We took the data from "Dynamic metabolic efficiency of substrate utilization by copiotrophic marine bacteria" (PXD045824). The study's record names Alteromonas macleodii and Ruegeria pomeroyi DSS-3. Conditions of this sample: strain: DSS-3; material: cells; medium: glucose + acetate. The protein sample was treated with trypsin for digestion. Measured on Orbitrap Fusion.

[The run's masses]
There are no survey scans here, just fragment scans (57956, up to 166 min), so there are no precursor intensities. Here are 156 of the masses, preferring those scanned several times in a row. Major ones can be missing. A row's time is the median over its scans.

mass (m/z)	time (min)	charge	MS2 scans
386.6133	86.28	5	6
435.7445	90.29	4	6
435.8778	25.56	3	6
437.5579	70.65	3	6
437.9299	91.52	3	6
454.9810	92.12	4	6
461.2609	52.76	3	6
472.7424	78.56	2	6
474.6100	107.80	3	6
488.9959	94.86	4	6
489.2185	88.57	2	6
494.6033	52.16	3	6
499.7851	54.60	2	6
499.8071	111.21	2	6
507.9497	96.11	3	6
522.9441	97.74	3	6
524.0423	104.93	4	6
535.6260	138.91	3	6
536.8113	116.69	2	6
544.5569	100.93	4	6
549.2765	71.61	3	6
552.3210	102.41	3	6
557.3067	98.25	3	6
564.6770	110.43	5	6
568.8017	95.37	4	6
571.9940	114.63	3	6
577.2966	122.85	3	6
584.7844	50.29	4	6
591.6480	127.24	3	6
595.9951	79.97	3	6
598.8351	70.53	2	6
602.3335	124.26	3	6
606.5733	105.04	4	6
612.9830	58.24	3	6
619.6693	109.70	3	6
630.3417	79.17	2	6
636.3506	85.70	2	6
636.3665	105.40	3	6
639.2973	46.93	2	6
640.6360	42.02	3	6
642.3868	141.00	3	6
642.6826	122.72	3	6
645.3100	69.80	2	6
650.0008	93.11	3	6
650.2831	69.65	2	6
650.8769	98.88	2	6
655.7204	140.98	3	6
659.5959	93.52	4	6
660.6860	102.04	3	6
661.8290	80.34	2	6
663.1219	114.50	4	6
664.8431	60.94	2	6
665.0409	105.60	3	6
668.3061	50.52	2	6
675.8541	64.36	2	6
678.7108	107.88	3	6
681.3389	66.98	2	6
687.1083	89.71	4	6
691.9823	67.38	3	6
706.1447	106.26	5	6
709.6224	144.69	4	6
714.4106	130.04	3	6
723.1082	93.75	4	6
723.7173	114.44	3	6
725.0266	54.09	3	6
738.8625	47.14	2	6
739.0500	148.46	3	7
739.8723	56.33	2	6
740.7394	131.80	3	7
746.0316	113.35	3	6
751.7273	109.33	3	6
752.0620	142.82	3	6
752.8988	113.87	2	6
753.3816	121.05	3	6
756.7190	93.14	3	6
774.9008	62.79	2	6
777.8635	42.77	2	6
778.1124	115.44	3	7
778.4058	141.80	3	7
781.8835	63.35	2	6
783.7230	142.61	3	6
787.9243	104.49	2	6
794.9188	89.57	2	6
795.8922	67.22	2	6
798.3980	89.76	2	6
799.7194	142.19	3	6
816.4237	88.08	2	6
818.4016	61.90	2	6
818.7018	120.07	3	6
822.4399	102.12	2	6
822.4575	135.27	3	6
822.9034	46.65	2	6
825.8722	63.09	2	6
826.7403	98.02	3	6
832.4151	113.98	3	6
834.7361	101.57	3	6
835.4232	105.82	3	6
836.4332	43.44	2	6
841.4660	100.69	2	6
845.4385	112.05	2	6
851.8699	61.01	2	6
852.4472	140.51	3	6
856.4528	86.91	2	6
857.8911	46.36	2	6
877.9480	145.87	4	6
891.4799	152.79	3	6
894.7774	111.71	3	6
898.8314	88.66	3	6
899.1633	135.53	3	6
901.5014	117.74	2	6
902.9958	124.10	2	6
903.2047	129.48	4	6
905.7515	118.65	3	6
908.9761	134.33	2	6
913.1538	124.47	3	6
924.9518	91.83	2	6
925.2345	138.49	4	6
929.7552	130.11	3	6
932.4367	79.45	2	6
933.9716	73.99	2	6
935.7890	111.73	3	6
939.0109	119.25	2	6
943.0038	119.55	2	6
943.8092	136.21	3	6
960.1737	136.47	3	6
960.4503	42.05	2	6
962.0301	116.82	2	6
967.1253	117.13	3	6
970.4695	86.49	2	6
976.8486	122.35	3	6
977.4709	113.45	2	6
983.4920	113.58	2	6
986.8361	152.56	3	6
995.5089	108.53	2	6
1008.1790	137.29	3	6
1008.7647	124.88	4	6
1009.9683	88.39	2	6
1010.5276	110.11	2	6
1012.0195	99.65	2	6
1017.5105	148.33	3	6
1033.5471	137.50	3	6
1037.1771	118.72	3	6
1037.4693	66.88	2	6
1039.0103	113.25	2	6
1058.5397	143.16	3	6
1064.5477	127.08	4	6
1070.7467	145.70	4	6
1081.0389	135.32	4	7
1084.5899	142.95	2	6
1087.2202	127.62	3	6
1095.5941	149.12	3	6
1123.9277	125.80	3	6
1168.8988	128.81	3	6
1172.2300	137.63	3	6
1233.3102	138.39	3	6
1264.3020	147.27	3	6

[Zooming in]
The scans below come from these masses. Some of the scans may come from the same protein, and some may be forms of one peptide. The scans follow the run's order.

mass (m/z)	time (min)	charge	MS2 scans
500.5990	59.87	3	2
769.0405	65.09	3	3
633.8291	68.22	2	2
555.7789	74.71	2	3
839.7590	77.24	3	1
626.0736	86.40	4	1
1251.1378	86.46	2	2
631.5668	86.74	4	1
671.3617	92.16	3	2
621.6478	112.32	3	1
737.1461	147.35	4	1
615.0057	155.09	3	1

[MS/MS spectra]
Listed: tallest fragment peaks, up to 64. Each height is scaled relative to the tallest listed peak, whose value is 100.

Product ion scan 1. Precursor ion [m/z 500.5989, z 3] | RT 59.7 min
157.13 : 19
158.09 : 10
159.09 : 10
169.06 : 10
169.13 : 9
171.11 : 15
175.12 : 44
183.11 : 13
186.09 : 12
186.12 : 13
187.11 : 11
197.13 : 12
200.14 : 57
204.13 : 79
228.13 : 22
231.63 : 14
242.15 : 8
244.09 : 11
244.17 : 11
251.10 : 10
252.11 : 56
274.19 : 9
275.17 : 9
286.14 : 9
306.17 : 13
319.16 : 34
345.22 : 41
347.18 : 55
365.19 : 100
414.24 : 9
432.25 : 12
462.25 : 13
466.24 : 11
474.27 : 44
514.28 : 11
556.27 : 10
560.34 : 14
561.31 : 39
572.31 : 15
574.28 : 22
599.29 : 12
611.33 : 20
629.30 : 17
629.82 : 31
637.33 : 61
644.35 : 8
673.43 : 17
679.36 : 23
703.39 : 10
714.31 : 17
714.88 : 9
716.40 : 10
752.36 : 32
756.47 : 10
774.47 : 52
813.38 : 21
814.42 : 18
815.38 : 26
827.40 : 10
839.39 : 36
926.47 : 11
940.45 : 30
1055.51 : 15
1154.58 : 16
Peak annotations: y2 +GK 204.13, y3 +D 319.16, y4 +I 432.25, y10(2+) 572.31, y11(2+) +D 629.82, y12(2+) +V 679.36, y13(2+) +A 714.88, b3 +AAV 242.15, b6 +DQA 556.27, y2-H2O 186.12, y2-NH3 187.11
Peptide matches:
* AAVDQARQDIIDGK, 99%
Protein: Sugar ABC transporter, periplasmic sugar-binding protein (SPO0379, Q5LXG2)

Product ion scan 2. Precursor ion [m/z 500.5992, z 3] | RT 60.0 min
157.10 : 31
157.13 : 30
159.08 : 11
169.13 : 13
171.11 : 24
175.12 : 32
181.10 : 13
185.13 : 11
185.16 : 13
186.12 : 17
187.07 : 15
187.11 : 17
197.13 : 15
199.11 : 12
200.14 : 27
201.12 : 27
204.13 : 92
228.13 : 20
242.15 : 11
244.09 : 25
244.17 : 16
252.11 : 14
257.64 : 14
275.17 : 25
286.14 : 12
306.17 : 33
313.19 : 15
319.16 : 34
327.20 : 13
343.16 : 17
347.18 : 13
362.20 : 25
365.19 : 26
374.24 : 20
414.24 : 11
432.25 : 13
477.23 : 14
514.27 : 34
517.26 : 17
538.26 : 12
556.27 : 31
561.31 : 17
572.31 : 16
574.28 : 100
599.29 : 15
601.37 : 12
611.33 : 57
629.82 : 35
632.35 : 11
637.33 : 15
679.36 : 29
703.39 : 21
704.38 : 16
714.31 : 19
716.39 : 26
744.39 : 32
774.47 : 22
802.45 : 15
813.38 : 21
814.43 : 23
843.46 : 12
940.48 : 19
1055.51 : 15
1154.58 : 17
Same precursor as scan 1 and at about the same time. Shared peaks include that scan's b3, b6, y2, y3, y4, y10(2+), y11(2+) and y12(2+).
Peak annotations: y2 +GK 204.13, y3 +D 319.16, y4 +I 432.25, y10(2+) 572.31, y11(2+) +D 629.82, y12(2+) +V 679.36, b3 +AAV 242.15, b6 +DQA 556.27, y2-H2O 186.12, y2-NH3 187.11, b6-H2O 538.26, AVD internal 286.14, VDQ internal 343.16
Peptide matches:
* AAVDQARQDIIDGK, 99%
Protein: Sugar ABC transporter, periplasmic sugar-binding protein (SPO0379, Q5LXG2)

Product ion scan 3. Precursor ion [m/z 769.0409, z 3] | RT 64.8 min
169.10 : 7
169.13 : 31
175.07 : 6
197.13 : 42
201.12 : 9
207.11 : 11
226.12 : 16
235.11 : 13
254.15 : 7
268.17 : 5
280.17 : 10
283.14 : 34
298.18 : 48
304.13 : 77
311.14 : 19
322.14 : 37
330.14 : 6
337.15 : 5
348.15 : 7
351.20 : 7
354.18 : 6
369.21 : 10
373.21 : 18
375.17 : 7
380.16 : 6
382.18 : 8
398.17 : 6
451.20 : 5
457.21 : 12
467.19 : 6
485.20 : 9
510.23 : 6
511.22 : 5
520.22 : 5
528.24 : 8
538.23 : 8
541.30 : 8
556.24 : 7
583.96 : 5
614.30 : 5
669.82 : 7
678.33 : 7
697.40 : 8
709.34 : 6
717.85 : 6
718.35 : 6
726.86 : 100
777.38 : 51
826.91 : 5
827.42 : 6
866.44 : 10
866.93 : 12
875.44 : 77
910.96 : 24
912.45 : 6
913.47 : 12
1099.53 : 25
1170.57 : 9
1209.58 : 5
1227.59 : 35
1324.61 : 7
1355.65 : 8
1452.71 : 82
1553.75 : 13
Peak annotations: y3 +PEK 373.21, y5 +PA 541.30, y6 +R 697.40, y8 +SE 913.47, y10 +GE 1099.53, y11 +A 1170.57, y12 +G 1227.59, y12(2+) 614.30, y13 +Q 1355.65, y13(2+) 678.33, y14 +P 1452.71, y14(2+) 726.86, y15 +T 1553.75, y15(2+) 777.38, y16(2+) +V 826.91, y17(2+) +P 875.44, y18(2+) +A 910.96, b2 +SS 175.07, b3 +F 322.14, b4 +Y 485.20, b5 +A 556.24, y12-H2O 1209.58, y13-NH3(2+) 669.82, y14-H2O(2+) 717.85, y14-NH3(2+) 718.35, y17-H2O(2+) 866.44, y17-NH3(2+) 866.93, b3-H2O 304.13, b4-H2O 467.19, b5-H2O 538.23, a4 457.21, a5 528.24, AP internal 169.10, PV-CO internal 169.13, PV internal 197.13, VT internal 201.12, SF-CO internal 207.11, PQ internal 226.12, SF internal 235.11, APV internal 268.17, PVT-H2O internal 280.17, FY-CO internal 283.14, PVT internal 298.18, FY internal 311.14, PQGA internal 354.18, APVT internal 369.21, SFY-H2O internal 380.16, FYA internal 382.18, SFY internal 398.17, y16(2+) isotope 827.42
Peptide matches:
* SSFYAPVTPQGAGESERPAPEK, 99%
Protein: (S)-ureidoglycine aminohydrolase cupin domain-containing protein (SPO3326, Q5LN86)

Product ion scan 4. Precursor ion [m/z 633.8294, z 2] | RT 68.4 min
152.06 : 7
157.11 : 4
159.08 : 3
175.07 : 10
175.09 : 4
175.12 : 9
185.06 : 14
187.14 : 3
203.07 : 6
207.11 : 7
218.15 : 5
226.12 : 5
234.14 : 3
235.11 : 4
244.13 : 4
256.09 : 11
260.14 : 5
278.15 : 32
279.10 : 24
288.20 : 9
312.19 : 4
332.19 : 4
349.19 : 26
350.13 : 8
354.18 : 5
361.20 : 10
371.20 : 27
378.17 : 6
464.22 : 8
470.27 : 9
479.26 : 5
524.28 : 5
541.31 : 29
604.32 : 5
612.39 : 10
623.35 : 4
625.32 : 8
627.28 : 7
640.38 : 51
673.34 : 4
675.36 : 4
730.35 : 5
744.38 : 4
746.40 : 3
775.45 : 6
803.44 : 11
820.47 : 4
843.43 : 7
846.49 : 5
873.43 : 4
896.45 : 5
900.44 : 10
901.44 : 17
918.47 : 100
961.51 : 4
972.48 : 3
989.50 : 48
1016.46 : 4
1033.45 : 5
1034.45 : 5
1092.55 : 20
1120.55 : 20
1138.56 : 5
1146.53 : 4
Peak annotations: y2 +MK 278.15, y3 +A 349.19, y4 +D 464.22, y5 +Y 627.28, y8 +VAV 896.45, b3 +RVD 371.20, b4 +V 470.27, b5 +A 541.31, b6 +V 640.38, b7 +Y 803.44, b8 +D 918.47, b9 +A 989.50, b10 +M 1120.55, y2-H2O 260.14, b3-NH3 354.18, b5-NH3 524.28, b6-NH3 623.35, b8-NH3 901.44, b9-NH3 972.48, a6 612.39, a7 775.45, a9 961.51, a10 1092.55, prec-NH3(2+) 625.32, YD internal 279.10, YDA internal 350.13, VYD internal 378.17
Peptide matches:
* RVDVAVYDAMK, 99%
Protein: Sugar ABC transporter, periplasmic sugar-binding protein (SPO0379, Q5LXG2)

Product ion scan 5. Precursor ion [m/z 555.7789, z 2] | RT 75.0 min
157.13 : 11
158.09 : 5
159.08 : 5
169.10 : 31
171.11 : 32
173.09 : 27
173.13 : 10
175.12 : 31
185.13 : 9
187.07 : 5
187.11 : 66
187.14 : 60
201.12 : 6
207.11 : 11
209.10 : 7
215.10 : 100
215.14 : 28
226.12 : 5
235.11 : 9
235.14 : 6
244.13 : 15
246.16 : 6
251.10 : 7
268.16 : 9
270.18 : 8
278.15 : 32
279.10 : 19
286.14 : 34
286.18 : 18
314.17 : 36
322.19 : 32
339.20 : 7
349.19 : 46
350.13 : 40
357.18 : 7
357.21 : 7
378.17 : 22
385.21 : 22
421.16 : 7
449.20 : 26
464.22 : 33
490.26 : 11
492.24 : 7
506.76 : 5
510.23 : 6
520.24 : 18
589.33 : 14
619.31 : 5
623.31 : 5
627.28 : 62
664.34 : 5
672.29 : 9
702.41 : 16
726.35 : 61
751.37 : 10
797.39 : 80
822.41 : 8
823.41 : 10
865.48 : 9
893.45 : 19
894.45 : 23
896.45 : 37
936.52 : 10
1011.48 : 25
Relative to scan 4, the neutral mass is about 156.10 Da lighter. Recurring here: scan 4's y2, y3, y4, y5 and y8. Moved by the same mass: scan 4's b3 to 215.10 (b2 here), b4 to 314.17 (b3 here), b5 to 385.21 (b4 here).
Peak annotations: y2 +MK 278.15, y3 +A 349.19, y4 +D 464.22, y5 +Y 627.28, y6 +V 726.35, y7 +A 797.39, y8 +V 896.45, y9 +D 1011.48, b2 +VD 215.10, b3 +V 314.17, b4 +A 385.21, a2 187.11, a3 286.18, DA-CO internal 159.08, VA internal 171.11, DA internal 187.07, YD-CO internal 251.10, VAV internal 270.18, YD internal 279.10, DVA internal 286.14, YDA internal 350.13, VYD internal 378.17, AVYD internal 449.20
Peptide matches:
* VDVAVYDAMK, 99%
Protein: Sugar ABC transporter, periplasmic sugar-binding protein (SPO0379, Q5LXG2)
Likely also present: TLAASGIGDFR (2+, m/z 554.29): y1 175.12, b2 215.14, y2 322.19, b4 357.21, y6 664.34, y7 751.37, y8 822.41, y9 893.45

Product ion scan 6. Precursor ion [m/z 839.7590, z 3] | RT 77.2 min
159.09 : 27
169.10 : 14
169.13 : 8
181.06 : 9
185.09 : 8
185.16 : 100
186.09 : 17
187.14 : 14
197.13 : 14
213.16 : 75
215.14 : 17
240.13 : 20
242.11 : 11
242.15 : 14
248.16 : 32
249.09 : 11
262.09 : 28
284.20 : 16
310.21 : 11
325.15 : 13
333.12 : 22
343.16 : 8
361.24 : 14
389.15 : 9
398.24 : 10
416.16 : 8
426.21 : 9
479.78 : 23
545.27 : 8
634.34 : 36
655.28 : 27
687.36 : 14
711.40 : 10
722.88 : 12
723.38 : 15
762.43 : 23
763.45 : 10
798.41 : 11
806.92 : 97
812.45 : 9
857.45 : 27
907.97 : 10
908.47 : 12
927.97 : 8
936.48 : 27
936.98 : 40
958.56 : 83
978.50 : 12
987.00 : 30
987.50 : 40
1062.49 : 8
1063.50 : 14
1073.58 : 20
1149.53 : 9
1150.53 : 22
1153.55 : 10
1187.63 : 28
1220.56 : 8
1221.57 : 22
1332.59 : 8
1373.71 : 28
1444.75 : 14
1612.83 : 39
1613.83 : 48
Peak annotations: y2 +TK 248.16, y3 +L 361.24, y6 +GSE 634.34, y7 +K 762.43, y9 +PV 958.56, y9(2+) 479.78, y10 +D 1073.58, y11 +N 1187.63, y12 +W 1373.71, y12(2+) 687.36, y13 +A 1444.75, y13(2+) 722.88, y15 +PA 1612.83, y15(2+) 806.92, y16(2+) +T 857.45, y17(2+) +T 907.97, y18(2+) +G 936.48, y19(2+) +T 987.00, b2 +IV 213.16, b3 +A 284.20, b4 +N 398.24, b5 +M(ox) 545.27, y15-NH3(2+) 798.41, y18-NH3(2+) 927.97, y19-NH3(2+) 978.50, a2 185.16, PA internal 169.10, PV-CO internal 169.13, AN internal 186.09, LT-CO internal 187.14, PV internal 197.13, LT internal 215.14, PAA internal 240.13, M(ox)T internal 249.09, NM(ox) internal 262.09, ANM(ox) internal 333.12, WND internal 416.16, PAAW internal 426.21, PAAWND internal 655.28, imm. W 159.09, y13(2+) isotope 723.38, y17(2+) isotope 908.47, y18(2+) isotope 936.98, y19(2+) isotope 987.50, y15 isotope 1613.83
Peptide matches:
* IVANM(ox)TGTTPAAWNDPVKGSELTK, 99%
Protein: Sugar ABC transporter, periplasmic sugar-binding protein (SPO0379, Q5LXG2)

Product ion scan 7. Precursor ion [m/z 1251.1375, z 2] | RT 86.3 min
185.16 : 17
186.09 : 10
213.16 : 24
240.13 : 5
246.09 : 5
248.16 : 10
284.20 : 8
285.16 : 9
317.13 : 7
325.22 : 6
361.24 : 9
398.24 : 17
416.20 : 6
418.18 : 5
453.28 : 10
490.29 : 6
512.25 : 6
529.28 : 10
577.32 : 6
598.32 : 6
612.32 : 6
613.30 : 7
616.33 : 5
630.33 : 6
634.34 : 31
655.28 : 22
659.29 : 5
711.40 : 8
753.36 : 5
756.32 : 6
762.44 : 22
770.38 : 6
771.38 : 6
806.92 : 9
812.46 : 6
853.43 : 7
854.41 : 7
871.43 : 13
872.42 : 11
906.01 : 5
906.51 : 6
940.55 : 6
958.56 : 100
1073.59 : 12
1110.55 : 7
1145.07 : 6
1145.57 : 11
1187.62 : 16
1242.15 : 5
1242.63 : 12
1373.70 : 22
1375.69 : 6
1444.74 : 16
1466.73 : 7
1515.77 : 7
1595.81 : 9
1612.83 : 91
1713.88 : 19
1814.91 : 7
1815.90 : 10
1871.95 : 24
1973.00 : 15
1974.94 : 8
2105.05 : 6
Relative to scan 6, the neutral mass is about 15.99 Da lighter. Shared peaks include that scan's y7, y9, y10, y11, y12, y13, y15 and y15(2+). Shifted by that mass: scan 6's b5 to 529.28.
Peak annotations: y2 +TK 248.16, y3 +L 361.24, y4 +E 490.29, y5 +S 577.32, y6 +G 634.34, y7 +K 762.44, y9 +PV 958.56, y10 +D 1073.59, y11 +N 1187.62, y12 +W 1373.70, y13 +A 1444.74, y14 +A 1515.77, y15 +P 1612.83, y15(2+) 806.92, y16 +T 1713.88, y18 +GT 1871.95, y19 +T 1973.00, y22(2+) +ANM 1145.07, b2 +IV 213.16, b3 +A 284.20, b4 +N 398.24, b5 +M 529.28, b6 +T 630.33, y6-H2O 616.33, y9-H2O 940.55, y15-NH3 1595.81, b5-NH3 512.25, b6-H2O 612.32, b6-NH3 613.30, b8-H2O 770.38, b8-NH3 771.38, b9-H2O 871.43, b9-NH3 872.42, b12-H2O 1110.55, a2 185.16, prec-NH3(2+) 1242.63, AN internal 186.09, PAA internal 240.13, NM internal 246.09, VAN internal 285.16, ANM internal 317.13, PVK internal 325.22, VANM internal 416.20, ANMT internal 418.18, PVKGSE internal 598.32, PAAWND internal 655.28, y22(2+) isotope 1145.57
Peptide matches:
* IVANMTGTTPAAWNDPVKGSELTK, 99%
Protein: Sugar ABC transporter, periplasmic sugar-binding protein (SPO0379, Q5LXG2)

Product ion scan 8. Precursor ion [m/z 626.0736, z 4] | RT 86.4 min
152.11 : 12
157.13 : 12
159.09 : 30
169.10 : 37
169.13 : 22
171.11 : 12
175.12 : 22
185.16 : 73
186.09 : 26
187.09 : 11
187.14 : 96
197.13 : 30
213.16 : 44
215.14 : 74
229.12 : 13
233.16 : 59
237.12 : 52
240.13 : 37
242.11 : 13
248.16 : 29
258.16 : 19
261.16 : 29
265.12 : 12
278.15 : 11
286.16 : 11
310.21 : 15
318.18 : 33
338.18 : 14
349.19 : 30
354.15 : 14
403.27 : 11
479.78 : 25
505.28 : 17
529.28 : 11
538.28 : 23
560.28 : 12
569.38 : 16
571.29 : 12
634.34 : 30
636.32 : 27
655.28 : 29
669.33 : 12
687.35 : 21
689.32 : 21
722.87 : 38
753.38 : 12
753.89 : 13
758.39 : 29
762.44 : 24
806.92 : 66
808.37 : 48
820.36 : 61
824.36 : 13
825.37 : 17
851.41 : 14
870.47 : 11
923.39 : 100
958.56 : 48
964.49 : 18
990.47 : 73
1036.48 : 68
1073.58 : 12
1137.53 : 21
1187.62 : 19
Same neutral mass as scan 7, in a different charge state and at about the same time. Recurring here: that scan's b5, y2, y6, y7, y9, y10, y11 and y15(2+).
Peak annotations: y2 +TK 248.16, y6 634.34, y7 +K 762.44, y9 +PV 958.56, y9(2+) 479.78, y10 +D 1073.58, y11 +N 1187.62, y13(2+) +AW 722.87, y14(2+) +A 758.39, y15(2+) +P 806.92, y15(3+) 538.28, b2 +IV 213.16, b5 +ANM 529.28, b7 +TG 687.35, b7-H2O 669.33, a2 185.16, PAA internal 240.13, PAAWND internal 655.28, imm. W 159.09
Peptide matches:
* IVANMTGTTPAAWNDPVKGSELTK, 99%
Protein: Sugar ABC transporter, periplasmic sugar-binding protein (SPO0379, Q5LXG2)
Likely also present: LTIDGDMGVAMK (2+, m/z 625.81): b2 215.14, y2 278.15, y3 349.19, y5 505.28, y6 636.32, y8 808.37, y9 923.39, y10 1036.48, y11 1137.53

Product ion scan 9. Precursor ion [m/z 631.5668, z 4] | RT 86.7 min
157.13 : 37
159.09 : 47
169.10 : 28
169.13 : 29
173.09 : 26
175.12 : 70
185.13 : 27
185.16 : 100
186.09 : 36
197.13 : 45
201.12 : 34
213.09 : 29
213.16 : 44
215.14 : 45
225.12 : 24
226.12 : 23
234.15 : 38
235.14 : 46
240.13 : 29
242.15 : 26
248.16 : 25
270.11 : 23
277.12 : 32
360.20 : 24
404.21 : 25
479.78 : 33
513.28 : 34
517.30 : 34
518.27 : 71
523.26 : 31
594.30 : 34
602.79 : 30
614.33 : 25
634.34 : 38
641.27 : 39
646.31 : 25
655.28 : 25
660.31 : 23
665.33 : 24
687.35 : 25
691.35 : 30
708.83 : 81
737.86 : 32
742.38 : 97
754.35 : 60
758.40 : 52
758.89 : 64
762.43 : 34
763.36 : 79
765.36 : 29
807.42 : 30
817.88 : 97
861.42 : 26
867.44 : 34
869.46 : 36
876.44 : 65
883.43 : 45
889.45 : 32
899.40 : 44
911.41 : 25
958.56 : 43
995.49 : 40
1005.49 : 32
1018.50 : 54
Peak annotations: y2 +TK 248.16, y6 634.34, y7 +K 762.43, y9 +PV 958.56, y9(2+) 479.78, b2 +IV 213.16, b7 687.35, b9 +TT 889.45, a2 185.16, imm. W 159.09
Peptide matches:
* IVANMTGTTPAAWNDPVKGSELTK and a sodium ion in place of a proton (+21.982 Da), position not fixed by the fragments, 40%
Protein: Sugar ABC transporter, periplasmic sugar-binding protein (SPO0379, Q5LXG2), if the peptide is right

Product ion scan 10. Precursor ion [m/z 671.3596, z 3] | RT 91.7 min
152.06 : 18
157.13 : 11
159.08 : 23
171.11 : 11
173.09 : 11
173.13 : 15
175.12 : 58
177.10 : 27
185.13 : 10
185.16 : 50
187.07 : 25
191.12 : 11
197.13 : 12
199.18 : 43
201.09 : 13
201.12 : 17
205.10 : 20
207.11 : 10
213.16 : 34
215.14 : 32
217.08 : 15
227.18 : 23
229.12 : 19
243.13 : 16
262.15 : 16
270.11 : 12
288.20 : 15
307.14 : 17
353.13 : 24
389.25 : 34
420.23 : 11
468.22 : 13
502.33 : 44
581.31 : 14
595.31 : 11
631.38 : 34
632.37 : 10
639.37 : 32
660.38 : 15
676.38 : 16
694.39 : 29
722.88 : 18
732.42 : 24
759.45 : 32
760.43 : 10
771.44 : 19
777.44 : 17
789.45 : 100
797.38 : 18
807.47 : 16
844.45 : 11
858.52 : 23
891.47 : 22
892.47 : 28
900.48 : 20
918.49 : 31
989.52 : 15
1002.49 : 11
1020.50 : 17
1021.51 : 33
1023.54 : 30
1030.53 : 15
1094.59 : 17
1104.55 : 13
Peak annotations: y1 +R 175.12, y2 +L 288.20, y3 +T 389.25, y4 +I 502.33, y5 +E 631.38, y6 +T 732.42, y7 +G 789.45, y8 +E 918.49, y9 +A 989.52, y10 +D 1104.55, b2 +IL 227.18, b7 694.39, b8 +L 807.47, b10 +TD 1023.54, b11 +A 1094.59, y7-H2O 771.44, y8-H2O 900.48, b7-H2O 676.38, a2 199.18, GT internal 159.08, AE-CO internal 173.09, LS-CO internal 173.13, VL-CO internal 185.16, DA internal 187.07, LT-H2O internal 197.13, AE internal 201.09, LS internal 201.12, VL internal 213.16, LT internal 215.14, TD internal 217.08, EI internal 243.13
Peptide matches:
* ILSGHSVLTDAEGTEITLR, 99%
Protein: (S)-ureidoglycine aminohydrolase cupin domain-containing protein (SPO3326, Q5LN86)

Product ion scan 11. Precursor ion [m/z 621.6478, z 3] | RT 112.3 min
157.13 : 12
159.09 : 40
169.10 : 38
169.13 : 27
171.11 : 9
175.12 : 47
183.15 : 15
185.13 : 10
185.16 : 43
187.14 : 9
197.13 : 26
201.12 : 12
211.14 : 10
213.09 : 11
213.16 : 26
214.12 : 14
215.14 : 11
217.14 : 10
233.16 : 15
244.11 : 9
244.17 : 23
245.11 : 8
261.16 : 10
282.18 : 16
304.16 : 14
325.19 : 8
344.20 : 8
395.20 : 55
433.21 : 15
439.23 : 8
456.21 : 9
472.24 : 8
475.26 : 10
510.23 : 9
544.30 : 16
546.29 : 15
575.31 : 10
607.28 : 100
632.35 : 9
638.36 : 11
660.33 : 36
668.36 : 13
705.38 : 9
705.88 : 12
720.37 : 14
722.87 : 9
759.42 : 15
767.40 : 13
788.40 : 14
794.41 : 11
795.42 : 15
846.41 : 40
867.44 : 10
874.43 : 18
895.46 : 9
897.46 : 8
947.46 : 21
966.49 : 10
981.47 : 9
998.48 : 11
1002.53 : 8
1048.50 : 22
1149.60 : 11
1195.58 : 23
Peak annotations: y1 +R 175.12, y2 +E 304.16, y3 +E 433.21, y4 +L 546.29, y5 +N 660.33, y6 +W 846.41, y7 +T 947.46, y8 +T 1048.50, y9 +F 1195.58, b2 +VL 213.16, b5 +SGD 472.24, b7 +PV 668.36, b3-H2O 282.18, a2 185.16, PVF internal 344.20, imm. W 159.09
Peptide matches:
* VLSGDPVFTTWNLEER, 99%
Protein: (S)-ureidoglycine aminohydrolase cupin domain-containing protein (SPO3326, Q5LN86)
Likely also present: ITTEDPLNNFIPDYGR (3+, m/z 622.31): b2 215.14, y3 395.20, y5 607.28, y6 720.37, y7 867.44, b9 998.48

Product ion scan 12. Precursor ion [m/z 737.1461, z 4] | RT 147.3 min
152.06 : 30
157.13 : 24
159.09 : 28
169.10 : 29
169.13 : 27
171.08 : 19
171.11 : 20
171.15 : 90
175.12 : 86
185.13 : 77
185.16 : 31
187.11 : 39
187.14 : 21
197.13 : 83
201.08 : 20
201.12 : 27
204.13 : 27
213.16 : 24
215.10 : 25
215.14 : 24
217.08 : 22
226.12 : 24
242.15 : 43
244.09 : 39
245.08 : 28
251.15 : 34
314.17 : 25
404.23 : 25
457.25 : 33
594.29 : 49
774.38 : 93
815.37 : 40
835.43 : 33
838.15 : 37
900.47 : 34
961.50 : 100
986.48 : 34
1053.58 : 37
Peak annotations: no assignments
Peptide matches: unidentified

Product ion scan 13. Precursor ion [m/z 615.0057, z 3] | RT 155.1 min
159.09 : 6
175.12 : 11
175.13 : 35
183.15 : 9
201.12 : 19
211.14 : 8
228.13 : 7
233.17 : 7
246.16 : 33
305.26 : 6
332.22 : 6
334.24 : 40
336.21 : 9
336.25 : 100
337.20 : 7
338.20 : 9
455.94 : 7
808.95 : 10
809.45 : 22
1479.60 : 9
Peak annotations: no assignments
Peptide matches: unassigned

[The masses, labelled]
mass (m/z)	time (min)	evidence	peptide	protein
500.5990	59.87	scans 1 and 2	AAVDQARQDIIDGK	Sugar ABC transporter, periplasmic sugar-binding protein (Q5LXG2)
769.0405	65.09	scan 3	SSFYAPVTPQGAGESERPAPEK	(S)-ureidoglycine aminohydrolase cupin domain-containing protein (Q5LN86)
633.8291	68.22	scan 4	RVDVAVYDAMK	Sugar ABC transporter, periplasmic sugar-binding protein (Q5LXG2)
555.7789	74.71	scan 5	VDVAVYDAMK	Sugar ABC transporter, periplasmic sugar-binding protein (Q5LXG2)
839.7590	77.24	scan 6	IVANM(ox)TGTTPAAWNDPVKGSELTK	Sugar ABC transporter, periplasmic sugar-binding protein (Q5LXG2)
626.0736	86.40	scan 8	IVANMTGTTPAAWNDPVKGSELTK	Sugar ABC transporter, periplasmic sugar-binding protein (Q5LXG2)
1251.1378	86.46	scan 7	IVANMTGTTPAAWNDPVKGSELTK	Sugar ABC transporter, periplasmic sugar-binding protein (Q5LXG2)
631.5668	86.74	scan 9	IVANMTGTTPAAWNDPVKGSELTK, carrying a sodium ion in place of a proton (+21.982 Da) at an undetermined site (only a guess)	Sugar ABC transporter, periplasmic sugar-binding protein (Q5LXG2), if the peptide is right
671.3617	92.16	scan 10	ILSGHSVLTDAEGTEITLR	(S)-ureidoglycine aminohydrolase cupin domain-containing protein (Q5LN86)
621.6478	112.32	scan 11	VLSGDPVFTTWNLEER	(S)-ureidoglycine aminohydrolase cupin domain-containing protein (Q5LN86)
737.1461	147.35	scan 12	unassigned	-
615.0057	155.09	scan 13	unassigned	-

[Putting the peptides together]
- Scans 1, 2, 4, 5, 6, 7 and 8: 4 peptides of Sugar ABC transporter, periplasmic sugar-binding protein (SPO0379, Q5LXG2). These scans cover residues 178-201, 255-265 and 302-315 of its 332 residues. Scan 9 may belong here too.
- Scans 3, 10 and 11: 3 peptides of (S)-ureidoglycine aminohydrolase cupin domain-containing protein (SPO3326, Q5LN86). These scans cover residues 2-39 and 66-84 of its 113 residues.